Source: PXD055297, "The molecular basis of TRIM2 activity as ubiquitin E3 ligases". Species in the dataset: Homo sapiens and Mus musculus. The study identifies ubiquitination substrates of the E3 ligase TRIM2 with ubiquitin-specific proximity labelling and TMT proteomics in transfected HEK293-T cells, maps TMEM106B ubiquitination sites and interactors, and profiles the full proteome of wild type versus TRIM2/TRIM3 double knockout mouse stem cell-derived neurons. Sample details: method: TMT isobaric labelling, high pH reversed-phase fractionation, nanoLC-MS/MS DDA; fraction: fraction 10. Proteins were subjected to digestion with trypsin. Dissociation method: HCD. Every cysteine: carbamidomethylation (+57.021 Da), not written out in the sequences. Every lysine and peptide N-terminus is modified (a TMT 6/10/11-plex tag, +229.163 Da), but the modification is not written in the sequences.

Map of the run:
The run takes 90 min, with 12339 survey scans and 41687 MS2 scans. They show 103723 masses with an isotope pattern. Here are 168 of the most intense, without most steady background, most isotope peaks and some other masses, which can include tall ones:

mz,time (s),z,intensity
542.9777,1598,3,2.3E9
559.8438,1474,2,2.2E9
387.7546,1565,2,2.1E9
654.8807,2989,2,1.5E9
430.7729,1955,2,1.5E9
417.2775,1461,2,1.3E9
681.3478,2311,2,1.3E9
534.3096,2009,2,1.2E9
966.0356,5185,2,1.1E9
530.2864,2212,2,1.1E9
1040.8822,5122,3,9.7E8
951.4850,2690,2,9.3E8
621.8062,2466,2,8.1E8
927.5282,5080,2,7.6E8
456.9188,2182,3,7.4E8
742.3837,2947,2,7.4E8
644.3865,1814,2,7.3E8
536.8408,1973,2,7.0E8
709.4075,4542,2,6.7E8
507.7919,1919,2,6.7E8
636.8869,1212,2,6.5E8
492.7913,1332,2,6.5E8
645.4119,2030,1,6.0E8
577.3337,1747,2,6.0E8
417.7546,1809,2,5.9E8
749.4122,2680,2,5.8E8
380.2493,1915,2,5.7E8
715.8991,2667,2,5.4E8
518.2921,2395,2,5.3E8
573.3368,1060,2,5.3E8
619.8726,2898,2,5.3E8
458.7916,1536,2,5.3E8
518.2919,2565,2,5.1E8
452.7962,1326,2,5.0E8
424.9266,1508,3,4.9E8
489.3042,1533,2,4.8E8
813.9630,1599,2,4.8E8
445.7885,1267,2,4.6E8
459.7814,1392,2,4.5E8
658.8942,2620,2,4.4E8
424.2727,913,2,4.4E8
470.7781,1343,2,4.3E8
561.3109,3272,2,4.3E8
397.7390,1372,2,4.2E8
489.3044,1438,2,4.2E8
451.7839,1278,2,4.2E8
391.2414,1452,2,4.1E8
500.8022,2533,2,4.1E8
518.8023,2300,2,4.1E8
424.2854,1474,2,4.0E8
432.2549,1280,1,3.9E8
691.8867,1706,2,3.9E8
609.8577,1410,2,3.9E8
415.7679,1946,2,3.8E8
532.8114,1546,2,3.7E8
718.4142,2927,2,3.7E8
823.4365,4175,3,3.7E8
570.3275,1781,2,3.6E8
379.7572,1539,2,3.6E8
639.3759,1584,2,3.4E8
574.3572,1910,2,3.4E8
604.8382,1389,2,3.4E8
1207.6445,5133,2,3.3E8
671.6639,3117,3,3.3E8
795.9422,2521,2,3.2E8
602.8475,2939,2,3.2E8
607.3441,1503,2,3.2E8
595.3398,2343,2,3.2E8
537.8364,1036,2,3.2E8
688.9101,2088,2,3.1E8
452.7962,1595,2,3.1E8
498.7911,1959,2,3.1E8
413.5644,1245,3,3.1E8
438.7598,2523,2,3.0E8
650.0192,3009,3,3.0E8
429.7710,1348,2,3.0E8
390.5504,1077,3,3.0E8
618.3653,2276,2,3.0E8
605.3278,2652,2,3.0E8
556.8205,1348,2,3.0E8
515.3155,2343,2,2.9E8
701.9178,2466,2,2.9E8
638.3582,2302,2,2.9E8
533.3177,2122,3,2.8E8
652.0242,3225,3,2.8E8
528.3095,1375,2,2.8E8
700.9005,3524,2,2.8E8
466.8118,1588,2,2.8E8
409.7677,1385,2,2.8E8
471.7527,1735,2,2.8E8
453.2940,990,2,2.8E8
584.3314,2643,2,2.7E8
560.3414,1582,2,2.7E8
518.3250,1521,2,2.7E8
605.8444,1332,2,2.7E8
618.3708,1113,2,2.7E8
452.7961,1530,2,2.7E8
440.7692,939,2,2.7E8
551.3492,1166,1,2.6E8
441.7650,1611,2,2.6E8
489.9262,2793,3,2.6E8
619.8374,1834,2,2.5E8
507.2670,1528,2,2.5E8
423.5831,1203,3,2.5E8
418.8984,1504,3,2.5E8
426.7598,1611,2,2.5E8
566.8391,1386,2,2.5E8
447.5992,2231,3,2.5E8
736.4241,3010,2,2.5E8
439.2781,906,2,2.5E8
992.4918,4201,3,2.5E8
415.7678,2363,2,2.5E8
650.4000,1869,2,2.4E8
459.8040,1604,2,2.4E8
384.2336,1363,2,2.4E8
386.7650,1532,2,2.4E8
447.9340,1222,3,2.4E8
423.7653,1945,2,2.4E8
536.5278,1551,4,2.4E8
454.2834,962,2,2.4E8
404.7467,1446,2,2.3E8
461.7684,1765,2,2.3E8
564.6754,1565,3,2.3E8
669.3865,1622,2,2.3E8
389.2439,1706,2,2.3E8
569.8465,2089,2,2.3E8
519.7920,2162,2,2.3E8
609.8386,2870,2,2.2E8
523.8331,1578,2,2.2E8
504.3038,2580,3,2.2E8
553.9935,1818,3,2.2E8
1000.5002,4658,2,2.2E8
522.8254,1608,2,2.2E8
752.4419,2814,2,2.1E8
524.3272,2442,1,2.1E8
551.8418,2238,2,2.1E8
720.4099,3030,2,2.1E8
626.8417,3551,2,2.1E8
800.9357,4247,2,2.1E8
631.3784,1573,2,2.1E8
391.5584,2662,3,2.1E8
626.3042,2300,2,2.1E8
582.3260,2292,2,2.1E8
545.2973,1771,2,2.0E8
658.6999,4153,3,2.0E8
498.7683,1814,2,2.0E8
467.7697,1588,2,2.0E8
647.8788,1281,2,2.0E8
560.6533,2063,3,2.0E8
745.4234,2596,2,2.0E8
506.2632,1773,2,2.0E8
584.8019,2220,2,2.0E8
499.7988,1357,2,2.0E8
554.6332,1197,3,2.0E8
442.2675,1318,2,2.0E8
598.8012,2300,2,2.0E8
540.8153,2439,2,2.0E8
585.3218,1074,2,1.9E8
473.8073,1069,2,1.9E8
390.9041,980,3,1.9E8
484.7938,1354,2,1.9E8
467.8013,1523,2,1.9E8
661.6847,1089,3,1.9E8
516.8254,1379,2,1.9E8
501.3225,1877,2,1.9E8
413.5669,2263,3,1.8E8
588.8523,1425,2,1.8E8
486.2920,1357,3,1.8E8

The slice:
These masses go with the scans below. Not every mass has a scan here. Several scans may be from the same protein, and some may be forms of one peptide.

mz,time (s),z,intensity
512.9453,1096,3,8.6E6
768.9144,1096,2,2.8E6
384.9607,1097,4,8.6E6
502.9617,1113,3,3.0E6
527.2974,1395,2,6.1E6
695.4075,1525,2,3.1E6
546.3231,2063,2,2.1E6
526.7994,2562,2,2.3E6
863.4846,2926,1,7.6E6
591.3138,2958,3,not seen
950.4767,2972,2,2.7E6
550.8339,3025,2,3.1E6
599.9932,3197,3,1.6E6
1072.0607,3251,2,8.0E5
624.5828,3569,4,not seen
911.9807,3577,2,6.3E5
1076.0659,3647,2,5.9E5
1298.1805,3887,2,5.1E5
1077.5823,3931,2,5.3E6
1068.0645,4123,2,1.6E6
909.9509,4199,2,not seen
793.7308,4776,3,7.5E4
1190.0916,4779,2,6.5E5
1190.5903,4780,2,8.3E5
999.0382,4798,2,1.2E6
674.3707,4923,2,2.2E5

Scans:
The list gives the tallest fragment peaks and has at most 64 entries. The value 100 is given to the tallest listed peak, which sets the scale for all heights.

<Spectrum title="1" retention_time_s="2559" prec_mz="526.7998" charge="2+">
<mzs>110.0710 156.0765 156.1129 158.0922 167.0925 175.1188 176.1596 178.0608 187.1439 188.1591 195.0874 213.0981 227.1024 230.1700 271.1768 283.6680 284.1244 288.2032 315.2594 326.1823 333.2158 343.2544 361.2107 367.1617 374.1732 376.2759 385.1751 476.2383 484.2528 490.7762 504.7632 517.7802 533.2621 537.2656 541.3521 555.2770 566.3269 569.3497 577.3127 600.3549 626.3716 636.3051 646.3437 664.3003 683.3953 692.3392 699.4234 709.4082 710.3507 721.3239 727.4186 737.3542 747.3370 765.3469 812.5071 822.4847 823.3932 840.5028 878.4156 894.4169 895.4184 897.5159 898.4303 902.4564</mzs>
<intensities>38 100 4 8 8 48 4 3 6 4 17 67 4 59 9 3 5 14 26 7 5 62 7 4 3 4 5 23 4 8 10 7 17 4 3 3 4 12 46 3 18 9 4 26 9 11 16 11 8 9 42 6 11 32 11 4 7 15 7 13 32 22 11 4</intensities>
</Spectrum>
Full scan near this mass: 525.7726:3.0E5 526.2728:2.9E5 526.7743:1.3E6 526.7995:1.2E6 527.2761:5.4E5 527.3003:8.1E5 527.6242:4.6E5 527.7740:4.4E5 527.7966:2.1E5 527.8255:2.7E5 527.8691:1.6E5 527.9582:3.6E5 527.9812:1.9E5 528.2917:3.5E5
Candidate: LPEGTLGH [0.99]
Source protein: Patatin-like phospholipase domain-containing protein 6 (Pnpla6, Q3TRM4)
Explained peaks:
- 110.0710: immonium H
- 156.0765: y1
- 195.0874: y2-H2O
- 213.0981: y2
- 227.1024: internal PE
- 230.1700: cleaved tag
- 284.1244: internal PEG
- 315.2594: a1
- 326.1823: y3
- 343.2544: b1
- 484.2528: y5
- 541.3521: a3
- 555.2770: internal PEGTLG
- 569.3497: b3
- 626.3716: b4
- 692.3392: y7-H2O
- 699.4234: a5
- 709.4082: b5-H2O
- 710.3507: y7
- 727.4186: b5
- 812.5071: a6
- 822.4847: b6-H2O
- 840.5028: b6
- 897.5159: b7

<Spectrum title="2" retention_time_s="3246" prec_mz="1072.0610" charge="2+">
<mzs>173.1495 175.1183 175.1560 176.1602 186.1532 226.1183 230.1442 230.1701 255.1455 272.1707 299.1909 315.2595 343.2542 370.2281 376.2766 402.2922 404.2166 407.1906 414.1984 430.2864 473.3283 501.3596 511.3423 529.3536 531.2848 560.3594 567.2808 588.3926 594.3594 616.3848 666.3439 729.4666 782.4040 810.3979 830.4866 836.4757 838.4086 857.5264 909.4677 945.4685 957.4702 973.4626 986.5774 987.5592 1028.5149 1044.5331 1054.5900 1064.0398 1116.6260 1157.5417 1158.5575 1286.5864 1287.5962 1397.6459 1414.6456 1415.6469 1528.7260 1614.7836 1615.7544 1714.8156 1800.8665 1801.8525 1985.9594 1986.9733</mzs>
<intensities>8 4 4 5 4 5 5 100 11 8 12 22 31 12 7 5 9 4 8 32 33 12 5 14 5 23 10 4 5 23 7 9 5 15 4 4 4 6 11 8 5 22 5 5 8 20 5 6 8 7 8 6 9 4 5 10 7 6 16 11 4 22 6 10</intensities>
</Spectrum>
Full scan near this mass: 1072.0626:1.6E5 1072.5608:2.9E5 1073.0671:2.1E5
Candidate: ISVSLQEEASGGPQTASPR [0.99]
Source protein: Patatin-like phospholipase domain-containing protein 6 (Pnpla6, Q3TRM4)
Explained peaks:
- 175.1183: y1
- 230.1701: cleaved tag
- 255.1455: y2-NH3
- 272.1707: y2
- 315.2595: a1
- 343.2542: b1
- 402.2922: a2
- 430.2864: b2
- 501.3596: a3
- 511.3423: b3-H2O
- 529.3536: b3
- 531.2848: y5
- 588.3926: a4
- 616.3848: b4
- 729.4666: b5
- 857.5264: b6
- 957.4702: y10
- 986.5774: b7
- 1028.5149: y11
- 1157.5417: y12
- 1286.5864: y13
- 1397.6459: y14-NH3
- 1414.6456: y14
- 1614.7836: y16
- 1800.8665: y18

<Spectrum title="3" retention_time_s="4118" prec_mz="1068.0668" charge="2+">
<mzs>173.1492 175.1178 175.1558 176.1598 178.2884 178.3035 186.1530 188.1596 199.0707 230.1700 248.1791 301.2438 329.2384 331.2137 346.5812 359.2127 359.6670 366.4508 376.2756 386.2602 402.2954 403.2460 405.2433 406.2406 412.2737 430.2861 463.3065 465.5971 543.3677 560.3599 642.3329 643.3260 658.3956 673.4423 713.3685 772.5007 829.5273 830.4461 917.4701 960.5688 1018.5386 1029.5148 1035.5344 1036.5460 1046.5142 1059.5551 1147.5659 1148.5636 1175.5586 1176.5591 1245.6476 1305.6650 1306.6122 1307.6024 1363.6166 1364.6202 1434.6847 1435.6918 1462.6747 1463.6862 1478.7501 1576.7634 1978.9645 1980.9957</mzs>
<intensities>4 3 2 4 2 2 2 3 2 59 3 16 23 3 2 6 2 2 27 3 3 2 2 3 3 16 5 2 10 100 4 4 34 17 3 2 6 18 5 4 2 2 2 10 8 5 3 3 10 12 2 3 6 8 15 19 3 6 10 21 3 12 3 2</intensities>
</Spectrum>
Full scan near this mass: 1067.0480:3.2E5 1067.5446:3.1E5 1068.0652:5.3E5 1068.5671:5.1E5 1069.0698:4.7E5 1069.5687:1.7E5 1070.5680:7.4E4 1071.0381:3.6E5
Candidate: VTLDGDSEEMGVIPSK [0.99]
Source protein: Disks large homolog 2 (Dlg2, Q91XM9)
Explained peaks:
- 230.1700: cleaved tag
- 301.2438: a1
- 329.2384: b1
- 376.2756: y1
- 402.2954: a2
- 412.2737: b2-H2O
- 430.2861: b2
- 463.3065: y2
- 543.3677: b3
- 560.3599: y3
- 658.3956: b4
- 673.4423: y4
- 772.5007: y5
- 829.5273: y6
- 830.4461: b6
- 917.4701: b7
- 960.5688: y7
- 1046.5142: b8
- 1059.5551: prec-NH3^2
- 1147.5659: a9
- 1148.5636: a9 13C
- 1175.5586: b9
- 1176.5591: b9 13C
- 1306.6122: b10
- 1363.6166: b11
- 1364.6202: b11 13C
- 1434.6847: a12
- 1462.6747: b12

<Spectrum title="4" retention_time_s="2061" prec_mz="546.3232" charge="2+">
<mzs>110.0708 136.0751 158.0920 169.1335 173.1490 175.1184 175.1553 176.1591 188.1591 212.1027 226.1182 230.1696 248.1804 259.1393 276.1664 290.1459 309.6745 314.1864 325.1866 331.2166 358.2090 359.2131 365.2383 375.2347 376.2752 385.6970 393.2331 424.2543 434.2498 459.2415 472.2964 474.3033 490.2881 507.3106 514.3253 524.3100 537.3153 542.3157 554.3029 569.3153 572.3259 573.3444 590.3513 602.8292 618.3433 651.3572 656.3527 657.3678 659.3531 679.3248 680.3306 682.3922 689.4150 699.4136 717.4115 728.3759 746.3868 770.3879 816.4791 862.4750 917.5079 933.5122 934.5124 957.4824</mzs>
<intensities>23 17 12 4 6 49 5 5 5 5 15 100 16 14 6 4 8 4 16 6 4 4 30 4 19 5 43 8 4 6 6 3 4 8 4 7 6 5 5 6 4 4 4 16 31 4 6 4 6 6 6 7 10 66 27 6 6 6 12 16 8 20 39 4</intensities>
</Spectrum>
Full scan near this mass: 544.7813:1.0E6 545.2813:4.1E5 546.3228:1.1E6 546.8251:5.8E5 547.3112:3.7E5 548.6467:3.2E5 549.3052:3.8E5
Candidate: YPQVVTR [0.99]
Source protein: Patatin-like phospholipase domain-containing protein 6 (Pnpla6, Q3TRM4) (or a close relative)
Explained peaks:
- 136.0751: immonium Y
- 158.0920: y1-NH3
- 175.1184: y1
- 226.1182: internal PQ
- 230.1696: cleaved tag
- 259.1393: y2-NH3
- 276.1664: y2
- 325.1866: internal PQV
- 358.2090: y3-NH3
- 365.2383: a1
- 375.2347: y3
- 393.2331: b1
- 424.2543: internal PQVV
- 474.3033: y4
- 490.2881: b2
- 537.3153: prec-H2O^2
- 590.3513: a3
- 618.3433: b3
- 682.3922: y6-NH3
- 689.4150: a4
- 699.4136: y6
- 717.4115: b4
- 816.4791: b5

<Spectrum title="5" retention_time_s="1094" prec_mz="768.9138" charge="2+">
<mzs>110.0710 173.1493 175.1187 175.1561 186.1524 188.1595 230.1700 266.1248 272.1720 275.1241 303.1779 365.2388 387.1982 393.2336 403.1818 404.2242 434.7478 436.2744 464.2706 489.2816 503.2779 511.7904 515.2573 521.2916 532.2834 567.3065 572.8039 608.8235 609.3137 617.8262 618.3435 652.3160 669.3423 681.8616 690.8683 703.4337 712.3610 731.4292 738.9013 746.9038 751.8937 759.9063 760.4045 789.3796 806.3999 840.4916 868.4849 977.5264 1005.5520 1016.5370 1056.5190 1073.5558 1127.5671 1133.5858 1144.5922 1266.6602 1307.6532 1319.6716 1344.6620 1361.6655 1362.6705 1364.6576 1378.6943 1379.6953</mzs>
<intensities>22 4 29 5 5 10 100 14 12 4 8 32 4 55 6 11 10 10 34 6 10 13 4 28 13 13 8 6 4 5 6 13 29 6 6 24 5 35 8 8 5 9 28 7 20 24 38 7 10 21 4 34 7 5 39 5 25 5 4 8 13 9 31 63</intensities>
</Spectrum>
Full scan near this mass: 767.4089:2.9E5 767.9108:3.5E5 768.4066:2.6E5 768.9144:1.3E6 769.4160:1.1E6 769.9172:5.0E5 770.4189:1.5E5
Candidate: YAGPLHHQTQR [0.99]
Source protein: ELAV-like protein 3 (Elavl3, Q60900)
Explained peaks:
- 110.0710: immonium H
- 175.1187: y1
- 230.1700: cleaved tag
- 266.1248: internal HQ
- 275.1241: internal HH
- 303.1779: y2
- 365.2388: a1
- 387.1982: y3-NH3
- 393.2336: b1
- 403.1818: internal HHQ
- 404.2242: y3
- 434.7478: b6^2
- 436.2744: a2
- 464.2706: b2
- 503.2779: b7^2
- 515.2573: y4-NH3
- 521.2916: b3
- 532.2834: y4
- 567.3065: b8^2
- 572.8039: y10^2
- 608.8235: b9-H2O^2
- 609.3137: b9-NH3^2
- 617.8262: b9^2
- 618.3435: b4
- 652.3160: y5-NH3
- 669.3423: y5
- 681.8616: b10^2
- 703.4337: a5
- 731.4292: b5
- 759.9063: prec-H2O^2
- 760.4045: prec-NH3^2
- 789.3796: y6-NH3
- 806.3999: y6
- 840.4916: a6
- 868.4849: b6
- 1005.5520: b7
- 1016.5370: y8
- 1073.5558: y9
- 1127.5671: y10-NH3
- 1144.5922: y10

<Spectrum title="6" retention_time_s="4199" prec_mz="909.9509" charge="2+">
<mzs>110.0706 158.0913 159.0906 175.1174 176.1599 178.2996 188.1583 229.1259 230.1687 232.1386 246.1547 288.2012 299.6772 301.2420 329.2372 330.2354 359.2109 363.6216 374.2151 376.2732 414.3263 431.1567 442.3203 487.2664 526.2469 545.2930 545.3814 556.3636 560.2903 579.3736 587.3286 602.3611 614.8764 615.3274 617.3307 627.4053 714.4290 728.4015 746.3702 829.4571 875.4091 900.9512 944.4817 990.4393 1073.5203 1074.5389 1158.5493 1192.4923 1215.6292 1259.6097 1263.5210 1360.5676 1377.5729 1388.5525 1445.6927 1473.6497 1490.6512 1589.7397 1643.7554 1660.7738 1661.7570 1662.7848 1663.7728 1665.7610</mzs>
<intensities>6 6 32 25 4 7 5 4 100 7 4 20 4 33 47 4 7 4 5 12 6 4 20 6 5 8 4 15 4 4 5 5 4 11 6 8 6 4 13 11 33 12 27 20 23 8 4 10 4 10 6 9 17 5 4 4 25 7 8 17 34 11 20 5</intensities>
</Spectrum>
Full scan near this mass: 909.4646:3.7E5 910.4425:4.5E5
Candidate: VINASDDEWWQAR [0.99]
Source protein: Disks large homolog 2 (Dlg2, Q91XM9) (or a close relative)
Explained peaks:
- 158.0913: y1-NH3
- 159.0906: immonium W
- 175.1174: y1
- 229.1259: y2-NH3
- 230.1687: cleaved tag
- 246.1547: y2
- 301.2420: a1
- 329.2372: b1
- 374.2151: y3
- 414.3263: a2
- 431.1567: internal DEW
- 442.3203: b2
- 556.3636: b3
- 560.2903: y4
- 627.4053: b4
- 714.4290: b5
- 746.3702: y5
- 829.4571: b6
- 875.4091: y6
- 900.9512: prec-H2O^2
- 944.4817: b7
- 990.4393: y7
- 1073.5203: b8
- 1192.4923: y9
- 1259.6097: b9
- 1263.5210: y10
- 1377.5729: y11
- 1445.6927: b10
- 1473.6497: y12-NH3
- 1490.6512: y12

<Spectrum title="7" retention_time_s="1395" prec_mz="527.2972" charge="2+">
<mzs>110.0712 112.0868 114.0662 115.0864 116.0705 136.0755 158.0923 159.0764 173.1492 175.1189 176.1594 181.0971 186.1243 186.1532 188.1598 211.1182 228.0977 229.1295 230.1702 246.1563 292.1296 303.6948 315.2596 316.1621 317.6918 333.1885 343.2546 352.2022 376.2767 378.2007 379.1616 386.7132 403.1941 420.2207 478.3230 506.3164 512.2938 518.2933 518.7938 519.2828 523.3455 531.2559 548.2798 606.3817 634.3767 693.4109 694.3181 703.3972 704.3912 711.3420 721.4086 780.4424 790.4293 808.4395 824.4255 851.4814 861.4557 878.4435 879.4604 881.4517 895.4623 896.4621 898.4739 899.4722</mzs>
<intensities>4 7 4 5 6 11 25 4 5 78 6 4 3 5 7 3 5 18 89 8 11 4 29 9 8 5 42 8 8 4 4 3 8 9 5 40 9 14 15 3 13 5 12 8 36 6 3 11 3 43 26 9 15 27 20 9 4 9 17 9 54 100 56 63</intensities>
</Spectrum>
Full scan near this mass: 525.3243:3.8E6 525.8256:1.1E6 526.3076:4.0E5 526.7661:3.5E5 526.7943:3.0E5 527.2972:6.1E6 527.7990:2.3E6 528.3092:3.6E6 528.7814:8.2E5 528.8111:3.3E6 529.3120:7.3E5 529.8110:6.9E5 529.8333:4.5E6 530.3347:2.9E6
Candidate: LYQSSAR [0.99]
Source protein: ELAV-like protein 3 (Elavl3, Q60900)
Explained peaks:
- 112.0868: immonium R-NH3
- 136.0755: immonium Y
- 158.0923: y1-NH3
- 159.0764: internal SA
- 175.1189: y1
- 229.1295: y2-NH3
- 230.1702: cleaved tag
- 246.1563: y2
- 292.1296: internal YQ
- 315.2596: a1
- 316.1621: y3-NH3
- 333.1885: y3
- 343.2546: b1
- 379.1616: internal YQS
- 403.1941: y4-NH3
- 420.2207: y4
- 478.3230: a2
- 506.3164: b2
- 518.2933: prec-H2O^2
- 518.7938: prec-H2O^2 13C
- 531.2559: y5-NH3
- 548.2798: y5
- 606.3817: a3
- 634.3767: b3
- 693.4109: a4
- 694.3181: y6-NH3
- 703.3972: b4-H2O
- 711.3420: y6
- 721.4086: b4
- 780.4424: a5
- 790.4293: b5-H2O
- 808.4395: b5

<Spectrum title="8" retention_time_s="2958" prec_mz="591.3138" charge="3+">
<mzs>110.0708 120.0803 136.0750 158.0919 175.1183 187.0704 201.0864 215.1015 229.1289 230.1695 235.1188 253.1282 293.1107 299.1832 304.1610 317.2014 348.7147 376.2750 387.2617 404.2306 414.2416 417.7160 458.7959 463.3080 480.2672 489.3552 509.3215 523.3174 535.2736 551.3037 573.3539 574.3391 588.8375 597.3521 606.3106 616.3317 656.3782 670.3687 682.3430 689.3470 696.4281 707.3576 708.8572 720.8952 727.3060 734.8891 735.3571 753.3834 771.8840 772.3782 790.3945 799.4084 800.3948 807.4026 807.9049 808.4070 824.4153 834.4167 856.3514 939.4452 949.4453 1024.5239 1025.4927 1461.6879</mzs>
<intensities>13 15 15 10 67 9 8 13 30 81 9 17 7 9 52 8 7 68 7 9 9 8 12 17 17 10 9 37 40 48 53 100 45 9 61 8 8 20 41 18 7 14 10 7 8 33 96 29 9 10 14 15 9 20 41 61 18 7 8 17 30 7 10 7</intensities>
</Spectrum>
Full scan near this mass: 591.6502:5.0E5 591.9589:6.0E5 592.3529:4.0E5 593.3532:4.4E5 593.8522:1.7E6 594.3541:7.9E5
Candidate: SKLEEMYEER [0.99]
Source protein: Kinesin-like protein KIF15 (Kif15, Q6P9L6)
Explained peaks:
- 136.0750: immonium Y
- 158.0919: y1-NH3
- 175.1183: y1
- 230.1695: cleaved tag
- 304.1610: y2
- 317.2014: b1
- 458.7959: b4^2
- 523.3174: b5^2
- 588.8375: b6^2
- 670.3687: b7^2
- 727.3060: y5
- 734.8891: b8^2
- 799.4084: b9^2
- 856.3514: y6

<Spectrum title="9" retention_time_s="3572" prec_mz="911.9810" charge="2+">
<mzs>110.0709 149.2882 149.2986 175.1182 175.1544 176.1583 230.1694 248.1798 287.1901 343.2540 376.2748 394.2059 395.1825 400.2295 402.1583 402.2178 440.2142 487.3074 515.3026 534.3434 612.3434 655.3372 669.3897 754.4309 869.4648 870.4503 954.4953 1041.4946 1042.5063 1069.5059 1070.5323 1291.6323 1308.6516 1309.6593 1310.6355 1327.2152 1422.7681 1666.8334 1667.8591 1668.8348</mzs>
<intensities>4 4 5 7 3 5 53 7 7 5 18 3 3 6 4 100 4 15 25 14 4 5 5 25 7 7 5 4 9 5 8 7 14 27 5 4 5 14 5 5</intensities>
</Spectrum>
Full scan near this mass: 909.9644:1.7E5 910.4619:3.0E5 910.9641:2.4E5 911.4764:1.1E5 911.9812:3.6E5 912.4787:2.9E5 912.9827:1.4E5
Candidate: GDIPGLGDDGYGTK [0.99]
Source protein: Disks large homolog 2 (Dlg2, Q91XM9)
Explained peaks:
- 230.1694: cleaved tag
- 287.1901: b1
- 376.2748: y1
- 402.2178: b2
- 440.2142: internal PGLGD
- 487.3074: a3
- 515.3026: b3
- 534.3434: y3
- 612.3434: b4
- 669.3897: b5
- 754.4309: y5
- 869.4648: y6
- 954.4953: b8
- 1041.4946: y8
- 1291.6323: y11-NH3
- 1308.6516: y11

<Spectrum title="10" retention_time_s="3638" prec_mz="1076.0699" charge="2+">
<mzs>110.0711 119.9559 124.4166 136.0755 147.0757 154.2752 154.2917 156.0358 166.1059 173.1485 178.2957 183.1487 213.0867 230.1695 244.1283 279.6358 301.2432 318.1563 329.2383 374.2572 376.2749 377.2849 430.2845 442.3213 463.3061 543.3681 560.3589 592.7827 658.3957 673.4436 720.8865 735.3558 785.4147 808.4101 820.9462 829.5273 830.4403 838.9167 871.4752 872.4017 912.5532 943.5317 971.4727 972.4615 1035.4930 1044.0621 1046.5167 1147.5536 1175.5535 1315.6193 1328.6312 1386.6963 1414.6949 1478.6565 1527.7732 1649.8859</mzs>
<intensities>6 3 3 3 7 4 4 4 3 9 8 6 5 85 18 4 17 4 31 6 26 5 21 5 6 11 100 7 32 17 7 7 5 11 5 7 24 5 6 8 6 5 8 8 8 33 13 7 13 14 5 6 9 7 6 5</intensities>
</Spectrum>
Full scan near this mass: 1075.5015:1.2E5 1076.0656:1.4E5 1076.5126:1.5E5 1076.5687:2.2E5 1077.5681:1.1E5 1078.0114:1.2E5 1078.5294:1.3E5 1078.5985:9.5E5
Relative to scan 3, this peptide measures about 16.01 Da heavier. The peaks in common include scan 3's b6, b8, b9, y1, y2, y3, y4 and y6.
Candidate: VTLDGDSEEM[+15.9949]GVIPSK [0.99]
Source protein: Disks large homolog 2 (Dlg2, Q91XM9)
Explained peaks:
- 230.1695: cleaved tag
- 301.2432: a1
- 329.2383: b1
- 376.2749: y1
- 430.2845: b2
- 463.3061: y2
- 543.3681: b3
- 560.3589: y3
- 658.3957: b4
- 673.4436: y4
- 829.5273: y6
- 830.4403: b6
- 1044.0621: prec-CH4SO^2
- 1046.5167: b8
- 1175.5535: b9
- 1315.6193: b11-CH4SO
- 1527.7732: b13-CH4SO

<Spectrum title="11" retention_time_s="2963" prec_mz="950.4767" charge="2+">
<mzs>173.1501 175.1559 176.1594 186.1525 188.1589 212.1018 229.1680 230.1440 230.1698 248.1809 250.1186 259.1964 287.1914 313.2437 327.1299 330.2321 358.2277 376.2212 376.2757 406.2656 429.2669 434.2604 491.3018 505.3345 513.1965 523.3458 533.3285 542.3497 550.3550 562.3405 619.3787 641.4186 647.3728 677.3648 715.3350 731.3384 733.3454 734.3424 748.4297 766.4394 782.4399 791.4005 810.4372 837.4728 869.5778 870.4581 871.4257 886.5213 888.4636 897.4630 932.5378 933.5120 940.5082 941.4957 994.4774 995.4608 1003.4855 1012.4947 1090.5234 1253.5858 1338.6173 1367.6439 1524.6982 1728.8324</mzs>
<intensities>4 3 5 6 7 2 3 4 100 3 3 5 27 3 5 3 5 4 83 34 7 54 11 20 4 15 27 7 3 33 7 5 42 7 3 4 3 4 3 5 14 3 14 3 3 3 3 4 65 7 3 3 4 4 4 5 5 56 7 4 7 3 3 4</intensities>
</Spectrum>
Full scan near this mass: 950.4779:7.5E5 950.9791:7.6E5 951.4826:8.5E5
Candidate: GFVNYSDPNDADK [0.99]
Source protein: ELAV-like protein 3 (Elavl3, Q60900)
Explained peaks:
- 212.1018: internal PN
- 230.1698: cleaved tag
- 259.1964: a1
- 287.1914: b1
- 327.1299: internal DPN
- 376.2757: y1
- 406.2656: a2
- 434.2604: b2
- 491.3018: y2
- 505.3345: a3
- 513.1965: internal PNDAD
- 533.3285: b3
- 562.3405: y3
- 619.3787: a4
- 647.3728: b4
- 677.3648: y4
- 782.4399: a5
- 810.4372: b5
- 870.4581: y6-H2O
- 888.4636: y6
- 897.4630: b6
- 994.4774: b7-H2O
- 995.4608: b7-NH3
- 1003.4855: y7
- 1012.4947: b7
- 1090.5234: y8
- 1253.5858: y9
- 1338.6173: b10

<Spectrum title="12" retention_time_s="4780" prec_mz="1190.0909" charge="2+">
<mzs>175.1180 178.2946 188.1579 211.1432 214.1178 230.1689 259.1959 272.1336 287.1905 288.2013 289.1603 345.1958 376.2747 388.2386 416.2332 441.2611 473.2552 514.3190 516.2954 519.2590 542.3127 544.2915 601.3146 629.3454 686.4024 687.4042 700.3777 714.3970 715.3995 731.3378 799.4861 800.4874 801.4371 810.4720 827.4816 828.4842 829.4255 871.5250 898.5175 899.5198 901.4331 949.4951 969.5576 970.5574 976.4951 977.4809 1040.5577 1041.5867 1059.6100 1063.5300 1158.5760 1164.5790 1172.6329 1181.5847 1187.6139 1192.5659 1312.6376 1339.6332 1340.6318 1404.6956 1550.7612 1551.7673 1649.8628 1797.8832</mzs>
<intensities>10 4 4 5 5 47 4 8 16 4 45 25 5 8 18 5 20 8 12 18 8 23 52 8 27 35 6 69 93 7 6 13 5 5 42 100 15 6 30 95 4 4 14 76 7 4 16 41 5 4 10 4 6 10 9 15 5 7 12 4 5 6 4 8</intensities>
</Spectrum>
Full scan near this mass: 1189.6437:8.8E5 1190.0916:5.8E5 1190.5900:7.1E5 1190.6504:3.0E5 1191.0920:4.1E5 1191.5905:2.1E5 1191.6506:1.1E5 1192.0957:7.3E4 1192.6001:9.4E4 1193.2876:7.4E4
Candidate: GPGTSAEFSEFPLVNVNDNR [0.99]
Source protein: Zinc finger protein 148 (Znf148, Q61624)
Explained peaks:
- 175.1180: y1
- 230.1689: cleaved tag
- 259.1959: a1
- 272.1336: y2-NH3
- 287.1905: b1
- 289.1603: y2
- 441.2611: b3
- 514.3190: a4
- 542.3127: b4
- 629.3454: b5
- 700.3777: b6
- 731.3378: y6
- 829.4255: b7
- 976.4951: b8
- 1040.5577: y9
- 1063.5300: b9
- 1181.5847: prec-NH3^2
- 1187.6139: y10
- 1192.5659: b10
- 1339.6332: b11
- 1340.6318: b11 13C
- 1550.7612: y13
- 1551.7673: y13 13C

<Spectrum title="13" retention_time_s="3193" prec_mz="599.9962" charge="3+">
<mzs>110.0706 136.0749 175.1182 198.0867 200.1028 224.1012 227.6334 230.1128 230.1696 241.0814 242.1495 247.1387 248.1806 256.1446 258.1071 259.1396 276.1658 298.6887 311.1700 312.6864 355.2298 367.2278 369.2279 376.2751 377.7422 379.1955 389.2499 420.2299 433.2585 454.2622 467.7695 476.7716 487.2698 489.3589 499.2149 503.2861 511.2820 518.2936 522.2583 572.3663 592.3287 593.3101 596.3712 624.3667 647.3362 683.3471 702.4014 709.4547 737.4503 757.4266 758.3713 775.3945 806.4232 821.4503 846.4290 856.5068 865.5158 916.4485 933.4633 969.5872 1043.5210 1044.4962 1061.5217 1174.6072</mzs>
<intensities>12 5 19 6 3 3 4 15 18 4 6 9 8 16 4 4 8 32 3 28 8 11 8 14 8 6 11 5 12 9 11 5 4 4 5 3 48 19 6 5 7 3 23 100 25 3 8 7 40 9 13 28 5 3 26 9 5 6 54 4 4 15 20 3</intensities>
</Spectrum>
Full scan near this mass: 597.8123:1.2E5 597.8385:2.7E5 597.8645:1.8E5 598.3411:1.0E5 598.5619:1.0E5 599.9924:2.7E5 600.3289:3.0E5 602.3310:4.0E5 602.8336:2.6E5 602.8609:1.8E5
Candidate: HSGLLQSAQEELTR [0.90]
Source protein: Kinesin-like protein KIF15 (Kif15, Q6P9L6)
Explained peaks:
- 110.0706: immonium H
- 175.1182: y1
- 200.1028: internal AQ
- 227.6334: b2^2
- 230.1128: internal QE-CO
- 230.1696: cleaved tag
- 242.1495: internal LQ
- 247.1387: b3-H2O^2
- 256.1446: b3^2
- 258.1071: internal QE
- 259.1396: y2-NH3
- 276.1658: y2
- 312.6864: b4^2
- 367.2278: b1
- 369.2279: b5^2
- 379.1955: y6-H2O^2
- 389.2499: y3
- 433.2585: b6^2
- 454.2622: b2
- 467.7695: b7-H2O^2
- 476.7716: b7^2
- 503.2861: b8-H2O^2
- 511.2820: b3
- 518.2936: y4
- 522.2583: y9-H2O^2
- 596.3712: a4
- 624.3667: b4
- 647.3362: y5
- 709.4547: a5
- 737.4503: b5
- 758.3713: y6-NH3
- 775.3945: y6
- 846.4290: y7
- 865.5158: b6
- 933.4633: y8
- 1043.5210: y9-H2O
- 1044.4962: y9-NH3
- 1061.5217: y9
- 1174.6072: y10

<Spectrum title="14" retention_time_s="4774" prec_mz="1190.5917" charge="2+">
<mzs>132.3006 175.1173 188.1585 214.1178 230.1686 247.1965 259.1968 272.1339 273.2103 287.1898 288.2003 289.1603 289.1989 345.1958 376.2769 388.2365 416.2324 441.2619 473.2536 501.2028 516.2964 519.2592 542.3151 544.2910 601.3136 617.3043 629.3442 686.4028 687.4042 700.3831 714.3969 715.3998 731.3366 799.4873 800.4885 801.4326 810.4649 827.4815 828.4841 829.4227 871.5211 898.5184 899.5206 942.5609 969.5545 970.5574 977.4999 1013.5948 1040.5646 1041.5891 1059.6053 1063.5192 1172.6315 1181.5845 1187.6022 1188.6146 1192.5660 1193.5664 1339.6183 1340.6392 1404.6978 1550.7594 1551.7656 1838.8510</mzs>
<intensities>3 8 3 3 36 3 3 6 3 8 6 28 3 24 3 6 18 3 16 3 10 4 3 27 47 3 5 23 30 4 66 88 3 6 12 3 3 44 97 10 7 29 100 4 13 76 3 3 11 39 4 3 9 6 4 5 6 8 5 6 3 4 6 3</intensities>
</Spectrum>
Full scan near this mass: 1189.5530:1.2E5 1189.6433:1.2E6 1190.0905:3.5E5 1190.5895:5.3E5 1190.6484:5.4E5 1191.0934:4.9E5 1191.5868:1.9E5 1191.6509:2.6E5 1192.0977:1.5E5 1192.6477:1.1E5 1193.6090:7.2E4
Candidate: GPGTSAEFSEFPLVNVNDNR isolated at M+1 [0.90]
Source protein: Zinc finger protein 148 (Znf148, Q61624)
Explained peaks:
- 175.1173: y1
- 230.1686: cleaved tag
- 259.1968: a1
- 272.1339: y2-NH3
- 287.1898: b1
- 289.1603: y2
- 441.2619: b3
- 501.2028: y4-NH3
- 542.3151: b4
- 617.3043: y5
- 629.3442: b5
- 700.3831: b6
- 731.3366: y6
- 801.4326: a7
- 829.4227: b7
- 1040.5646: y9
- 1063.5192: b9
- 1181.5845: prec-NH3^2
- 1187.6022: y10
- 1188.6146: y10 13C
- 1192.5660: b10
- 1193.5664: b10 13C
- 1339.6183: b11
- 1550.7594: y13
- 1551.7656: y13 13C

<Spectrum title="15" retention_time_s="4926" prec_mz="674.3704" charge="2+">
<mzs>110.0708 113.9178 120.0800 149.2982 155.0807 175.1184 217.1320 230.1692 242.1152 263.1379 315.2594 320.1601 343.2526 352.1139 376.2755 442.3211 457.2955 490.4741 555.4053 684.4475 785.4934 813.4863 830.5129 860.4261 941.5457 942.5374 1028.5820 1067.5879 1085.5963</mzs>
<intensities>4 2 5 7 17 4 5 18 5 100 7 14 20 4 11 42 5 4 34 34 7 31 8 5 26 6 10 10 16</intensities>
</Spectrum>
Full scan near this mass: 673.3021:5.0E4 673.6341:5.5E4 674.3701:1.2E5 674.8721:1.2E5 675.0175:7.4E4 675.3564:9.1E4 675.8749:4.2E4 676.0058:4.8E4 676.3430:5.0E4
Candidate: LVIEEQSGPF [0.99]
Source protein: Disks large homolog 2 (Dlg2, Q91XM9)
Explained peaks:
- 120.0800: immonium F
- 155.0807: internal GP
- 230.1692: cleaved tag
- 263.1379: y2
- 315.2594: a1
- 320.1601: y3
- 343.2526: b1
- 442.3211: b2
- 555.4053: b3
- 684.4475: b4
- 785.4934: a5
- 813.4863: b5
- 941.5457: b6
- 1028.5820: b7
- 1067.5879: b8-H2O
- 1085.5963: b8

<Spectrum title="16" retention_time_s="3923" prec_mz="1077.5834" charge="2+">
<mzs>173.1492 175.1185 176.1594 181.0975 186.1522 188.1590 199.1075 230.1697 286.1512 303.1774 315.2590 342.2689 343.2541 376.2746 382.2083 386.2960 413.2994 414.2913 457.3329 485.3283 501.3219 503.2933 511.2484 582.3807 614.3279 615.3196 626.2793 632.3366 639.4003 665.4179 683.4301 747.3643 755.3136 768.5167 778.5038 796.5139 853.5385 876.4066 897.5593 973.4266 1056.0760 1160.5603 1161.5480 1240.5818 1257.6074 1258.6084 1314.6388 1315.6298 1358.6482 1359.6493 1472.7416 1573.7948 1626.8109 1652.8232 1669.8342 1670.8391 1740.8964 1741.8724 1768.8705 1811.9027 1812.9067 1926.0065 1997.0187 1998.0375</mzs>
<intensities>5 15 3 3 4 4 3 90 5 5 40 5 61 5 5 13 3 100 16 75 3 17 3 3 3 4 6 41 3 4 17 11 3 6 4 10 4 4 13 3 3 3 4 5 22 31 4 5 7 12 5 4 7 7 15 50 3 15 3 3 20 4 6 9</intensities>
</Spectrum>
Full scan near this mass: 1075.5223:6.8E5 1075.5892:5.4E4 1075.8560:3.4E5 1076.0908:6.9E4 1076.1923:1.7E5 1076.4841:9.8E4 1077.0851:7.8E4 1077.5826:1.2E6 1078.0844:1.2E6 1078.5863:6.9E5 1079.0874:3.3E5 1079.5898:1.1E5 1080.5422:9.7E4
Candidate: IAAPTITPGLNEDESLQR [0.99]
Source protein: Peripheral plasma membrane protein CASK (Cask, O70589)
Explained peaks:
- 175.1185: y1
- 181.0975: internal PT-H2O
- 199.1075: internal PT
- 230.1697: cleaved tag
- 286.1512: y2-NH3
- 303.1774: y2
- 315.2590: a1
- 343.2541: b1
- 382.2083: internal PGLN
- 386.2960: a2
- 414.2913: b2
- 457.3329: a3
- 485.3283: b3
- 503.2933: y4
- 511.2484: internal PGLNE
- 582.3807: b4
- 614.3279: y5-H2O
- 626.2793: internal PGLNED
- 632.3366: y5
- 665.4179: b5-H2O
- 683.4301: b5
- 747.3643: y6
- 768.5167: a6
- 778.5038: b6-H2O
- 796.5139: b6
- 876.4066: y7
- 897.5593: b7
- 973.4266: y8-NH3
- 1160.5603: y10
- 1240.5818: y11-NH3
- 1257.6074: y11
- 1258.6084: y11 13C
- 1358.6482: y12
- 1652.8232: y15-NH3
- 1669.8342: y15
- 1811.9027: y17

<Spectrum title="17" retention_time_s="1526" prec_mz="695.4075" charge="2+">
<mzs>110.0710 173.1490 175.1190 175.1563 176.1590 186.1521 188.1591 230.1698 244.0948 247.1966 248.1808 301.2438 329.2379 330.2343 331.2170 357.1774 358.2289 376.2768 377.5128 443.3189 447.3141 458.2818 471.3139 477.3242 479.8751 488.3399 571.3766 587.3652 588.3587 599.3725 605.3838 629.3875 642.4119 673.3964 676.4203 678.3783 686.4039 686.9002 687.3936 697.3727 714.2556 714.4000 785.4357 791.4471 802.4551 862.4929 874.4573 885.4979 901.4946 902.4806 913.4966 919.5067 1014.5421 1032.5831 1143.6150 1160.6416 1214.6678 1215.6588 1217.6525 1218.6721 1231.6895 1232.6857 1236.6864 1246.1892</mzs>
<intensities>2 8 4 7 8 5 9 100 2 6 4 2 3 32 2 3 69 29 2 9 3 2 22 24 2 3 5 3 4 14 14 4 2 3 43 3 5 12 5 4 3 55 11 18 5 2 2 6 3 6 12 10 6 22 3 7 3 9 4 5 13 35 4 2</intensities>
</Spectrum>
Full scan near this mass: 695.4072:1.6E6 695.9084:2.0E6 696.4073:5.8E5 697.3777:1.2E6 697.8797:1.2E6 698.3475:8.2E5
Candidate: QLQDAQTK [0.99]
Source protein: Kinesin-like protein KIF15 (Kif15, Q6P9L6)
Explained peaks:
- 230.1698: cleaved tag
- 244.0948: internal QD
- 330.2343: a1
- 357.1774: internal LQD
- 358.2289: b1
- 376.2768: y1
- 443.3189: a2
- 471.3139: b2
- 477.3242: y2
- 571.3766: a3
- 588.3587: y3-NH3
- 599.3725: b3
- 605.3838: y3
- 676.4203: y4
- 686.4039: prec-H2O^2
- 686.9002: prec-NH3^2
- 697.3727: b4-NH3
- 714.4000: b4
- 785.4357: b5
- 791.4471: y5
- 885.4979: a6
- 901.4946: y6-H2O
- 902.4806: y6-NH3
- 913.4966: b6
- 919.5067: y6
- 1014.5421: b7
- 1032.5831: y7

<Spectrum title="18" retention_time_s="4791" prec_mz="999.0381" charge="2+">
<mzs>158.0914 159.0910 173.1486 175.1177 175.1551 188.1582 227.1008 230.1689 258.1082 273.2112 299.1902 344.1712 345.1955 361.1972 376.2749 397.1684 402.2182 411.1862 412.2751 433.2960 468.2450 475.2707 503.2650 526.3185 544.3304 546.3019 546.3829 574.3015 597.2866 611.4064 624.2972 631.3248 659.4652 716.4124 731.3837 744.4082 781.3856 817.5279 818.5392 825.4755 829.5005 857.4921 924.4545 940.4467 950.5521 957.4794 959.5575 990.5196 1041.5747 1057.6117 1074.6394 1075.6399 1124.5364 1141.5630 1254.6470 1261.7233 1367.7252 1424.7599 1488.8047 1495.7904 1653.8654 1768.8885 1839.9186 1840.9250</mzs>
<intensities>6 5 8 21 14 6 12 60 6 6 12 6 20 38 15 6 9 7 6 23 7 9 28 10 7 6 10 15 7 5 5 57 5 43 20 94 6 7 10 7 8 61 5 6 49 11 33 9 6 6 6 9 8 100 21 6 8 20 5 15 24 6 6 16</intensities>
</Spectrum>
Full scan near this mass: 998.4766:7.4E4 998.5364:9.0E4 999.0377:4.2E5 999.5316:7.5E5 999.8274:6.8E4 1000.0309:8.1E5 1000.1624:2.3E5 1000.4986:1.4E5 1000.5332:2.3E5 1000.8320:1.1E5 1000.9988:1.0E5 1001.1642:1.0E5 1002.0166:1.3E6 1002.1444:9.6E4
Candidate: NGTAGLIPSPELQEWR [0.99]
Source protein: Peripheral plasma membrane protein CASK (Cask, O70589)
Explained peaks:
- 158.0914: y1-NH3
- 159.0910: immonium W
- 175.1177: y1
- 230.1689: cleaved tag
- 344.1712: y2-NH3
- 361.1972: y2
- 411.1862: internal PSPE
- 468.2450: internal PELQ
- 597.2866: internal PELQE
- 731.3837: y5
- 940.4467: y7-NH3
- 957.4794: y7
- 990.5196: prec-NH3^2
- 1124.5364: y9-NH3
- 1141.5630: y9
- 1254.6470: y10
- 1367.7252: y11
- 1424.7599: y12
- 1495.7904: y13
- 1653.8654: y15

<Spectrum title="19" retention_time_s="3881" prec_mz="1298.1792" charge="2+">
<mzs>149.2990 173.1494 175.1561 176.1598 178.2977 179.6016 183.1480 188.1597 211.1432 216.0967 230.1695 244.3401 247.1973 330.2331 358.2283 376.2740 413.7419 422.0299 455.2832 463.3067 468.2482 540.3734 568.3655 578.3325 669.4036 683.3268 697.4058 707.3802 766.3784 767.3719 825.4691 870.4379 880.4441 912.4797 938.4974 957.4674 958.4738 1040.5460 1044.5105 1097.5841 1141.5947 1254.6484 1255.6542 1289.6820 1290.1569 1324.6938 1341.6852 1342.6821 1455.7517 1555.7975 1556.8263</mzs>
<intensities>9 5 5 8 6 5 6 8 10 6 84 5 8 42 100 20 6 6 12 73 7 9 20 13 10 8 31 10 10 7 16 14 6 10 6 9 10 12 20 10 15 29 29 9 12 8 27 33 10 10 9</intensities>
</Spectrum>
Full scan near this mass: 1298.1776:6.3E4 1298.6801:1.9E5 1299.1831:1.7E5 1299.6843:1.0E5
Candidate: QPLEQSQTISPLSSYEDSK [0.99]
Source protein: Zinc finger protein 148 (Znf148, Q61624)
Explained peaks:
- 183.1480: internal PL-CO
- 211.1432: internal PL
- 216.0967: internal QS
- 230.1695: cleaved tag
- 330.2331: a1
- 358.2283: b1
- 376.2740: y1
- 455.2832: b2
- 463.3067: y2
- 540.3734: a3
- 568.3655: b3
- 578.3325: y3
- 697.4058: b4
- 707.3802: y4
- 825.4691: b5
- 870.4379: y5
- 957.4674: y6
- 958.4738: y6 13C
- 1040.5460: b7
- 1044.5105: y7
- 1141.5947: b8
- 1254.6484: y9
- 1255.6542: y9 13C
- 1289.6820: prec-NH3^2
- 1324.6938: b10-NH3
- 1341.6852: y10
- 1342.6821: y10 13C
- 1555.7975: y12

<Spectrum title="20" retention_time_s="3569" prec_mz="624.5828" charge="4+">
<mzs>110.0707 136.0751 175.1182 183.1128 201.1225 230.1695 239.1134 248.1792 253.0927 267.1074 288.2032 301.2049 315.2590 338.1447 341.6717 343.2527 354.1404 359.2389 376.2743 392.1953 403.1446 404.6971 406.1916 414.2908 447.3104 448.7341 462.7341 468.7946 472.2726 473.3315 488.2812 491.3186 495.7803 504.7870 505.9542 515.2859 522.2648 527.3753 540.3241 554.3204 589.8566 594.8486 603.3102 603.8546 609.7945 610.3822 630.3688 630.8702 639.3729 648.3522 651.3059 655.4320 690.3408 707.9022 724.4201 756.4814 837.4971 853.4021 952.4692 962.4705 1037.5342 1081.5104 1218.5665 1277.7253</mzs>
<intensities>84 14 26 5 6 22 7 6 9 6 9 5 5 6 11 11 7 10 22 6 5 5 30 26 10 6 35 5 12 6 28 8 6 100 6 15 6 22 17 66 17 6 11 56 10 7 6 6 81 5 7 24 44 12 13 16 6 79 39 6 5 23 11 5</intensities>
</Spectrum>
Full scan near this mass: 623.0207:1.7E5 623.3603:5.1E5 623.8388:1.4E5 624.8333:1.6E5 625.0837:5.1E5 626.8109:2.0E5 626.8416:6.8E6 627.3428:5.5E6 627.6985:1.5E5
Candidate: ALLQTHDVVAHEVYSDEALR [0.99]
Source protein: Peripheral plasma membrane protein CASK (Cask, O70589)
Explained peaks:
- 110.0707: immonium H
- 136.0751: immonium Y
- 175.1182: y1
- 230.1695: cleaved tag
- 239.1134: internal TH
- 253.0927: internal HD
- 267.1074: internal HE
- 288.2032: y2
- 301.2049: b1
- 338.1447: internal AHE
- 354.1404: internal THD
- 359.2389: y3
- 403.1446: internal SDEA
- 414.2908: b2
- 472.2726: b11^3
- 488.2812: y4
- 495.7803: b7-H2O^2
- 504.7870: b7^2
- 515.2859: b12^3
- 527.3753: b3
- 554.3204: b8^2
- 594.8486: b9-H2O^2
- 603.3102: y5
- 603.8546: b9^2
- 609.7945: y10^2
- 630.3688: b10-H2O^2
- 630.8702: b10-H2O^2 13C
- 639.3729: b10^2
- 655.4320: b4
- 690.3408: y6
- 707.9022: b11^2
- 756.4814: b5
- 853.4021: y7
- 952.4692: y8
- 1081.5104: y9
- 1218.5665: y10
- 1277.7253: b10

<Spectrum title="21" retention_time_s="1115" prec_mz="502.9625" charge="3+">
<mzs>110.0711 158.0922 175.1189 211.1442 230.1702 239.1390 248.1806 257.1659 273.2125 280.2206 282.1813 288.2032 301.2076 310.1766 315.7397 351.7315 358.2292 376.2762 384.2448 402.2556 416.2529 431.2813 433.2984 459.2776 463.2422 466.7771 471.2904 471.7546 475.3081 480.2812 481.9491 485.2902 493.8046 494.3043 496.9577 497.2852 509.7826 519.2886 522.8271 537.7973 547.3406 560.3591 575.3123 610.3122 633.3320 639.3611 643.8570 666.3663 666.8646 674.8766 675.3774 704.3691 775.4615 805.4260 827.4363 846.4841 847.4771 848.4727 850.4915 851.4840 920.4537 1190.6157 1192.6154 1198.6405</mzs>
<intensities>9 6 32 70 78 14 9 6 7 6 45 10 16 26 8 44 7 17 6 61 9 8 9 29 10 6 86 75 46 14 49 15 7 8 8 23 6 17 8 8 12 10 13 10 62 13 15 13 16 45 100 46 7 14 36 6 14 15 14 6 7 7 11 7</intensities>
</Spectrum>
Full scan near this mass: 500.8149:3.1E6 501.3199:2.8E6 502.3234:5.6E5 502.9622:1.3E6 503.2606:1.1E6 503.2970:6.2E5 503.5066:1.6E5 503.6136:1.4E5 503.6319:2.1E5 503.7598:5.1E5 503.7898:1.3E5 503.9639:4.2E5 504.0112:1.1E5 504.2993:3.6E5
Candidate: KDEENGK [0.90]
Source protein: Peripheral plasma membrane protein CASK (Cask, O70589)
Explained peaks:
- 230.1702: cleaved tag
- 351.7315: b2^2
- 376.2762: y1
- 416.2529: b3^2
- 433.2984: y2
- 496.9577: prec-H2O^3
- 497.2852: prec-NH3^3
- 537.7973: b5^2
- 547.3406: y3
- 805.4260: y5
- 920.4537: y6

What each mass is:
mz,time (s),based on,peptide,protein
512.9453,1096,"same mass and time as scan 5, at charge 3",YAGPLHHQTQR,Elavl3
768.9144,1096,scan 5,YAGPLHHQTQR,Elavl3
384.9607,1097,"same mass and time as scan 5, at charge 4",YAGPLHHQTQR,Elavl3
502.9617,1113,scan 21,KDEENGK,Cask
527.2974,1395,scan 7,LYQSSAR,Elavl3
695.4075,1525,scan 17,QLQDAQTK,Kif15
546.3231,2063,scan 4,YPQVVTR,Pnpla6 (or a close relative)
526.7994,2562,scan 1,LPEGTLGH,Pnpla6
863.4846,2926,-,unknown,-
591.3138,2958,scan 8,SKLEEMYEER,Kif15
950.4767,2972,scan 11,GFVNYSDPNDADK,Elavl3
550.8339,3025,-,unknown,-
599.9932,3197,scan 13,HSGLLQSAQEELTR,Kif15
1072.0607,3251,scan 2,ISVSLQEEASGGPQTASPR,Pnpla6
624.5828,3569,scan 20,ALLQTHDVVAHEVYSDEALR,Cask
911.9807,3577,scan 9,GDIPGLGDDGYGTK,Dlg2
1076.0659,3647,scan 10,VTLDGDSEEM[+15.9949]GVIPSK,Dlg2
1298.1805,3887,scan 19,QPLEQSQTISPLSSYEDSK,Znf148
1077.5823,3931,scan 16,IAAPTITPGLNEDESLQR,Cask
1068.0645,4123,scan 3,VTLDGDSEEMGVIPSK,Dlg2
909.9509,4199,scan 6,VINASDDEWWQAR,Dlg2 (or a close relative)
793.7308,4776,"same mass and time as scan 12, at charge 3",GPGTSAEFSEFPLVNVNDNR,Znf148
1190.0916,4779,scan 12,GPGTSAEFSEFPLVNVNDNR,Znf148
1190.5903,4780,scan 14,GPGTSAEFSEFPLVNVNDNR isolated at M+1,Znf148
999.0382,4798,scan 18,NGTAGLIPSPELQEWR,Cask
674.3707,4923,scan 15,LVIEEQSGPF,Dlg2

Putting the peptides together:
- Scans 1, 2 and 4: 3 peptides of Patatin-like phospholipase domain-containing protein 6 (Pnpla6, Q3TRM4). These scans cover residues 430-448, 704-711 and 716-722 of its 1355 residues. 1 of the peptides could also come from a close relative.
- Scans 3, 6, 9, 10 and 15: 4 peptides of Disks large homolog 2 (Dlg2, Q91XM9). These scans cover residues 570-582, 584-599, 626-639 and 834-843 of its 852 residues. 1 of the peptides could also come from a close relative.
- Scans 5, 7 and 11: 3 peptides of ELAV-like protein 3 (Elavl3, Q60900). These scans cover residues 83-95, 218-224 and 226-236 of its 367 residues.
- Scans 8, 13 and 17: 3 peptides of Kinesin-like protein KIF15 (Kif15, Q6P9L6). These scans cover residues 785-792, 1082-1095 and 1310-1319 of its 1387 residues.
- Scans 12, 14 and 19: 2 peptides of Zinc finger protein 148 (Znf148, Q61624). These scans cover residues 403-421 and 759-778 of its 794 residues.
- Scans 16, 18, 20 and 21: 4 peptides of Peripheral plasma membrane protein CASK (Cask, O70589). These scans cover residues 439-458, 666-681, 780-786 and 857-874 of its 926 residues.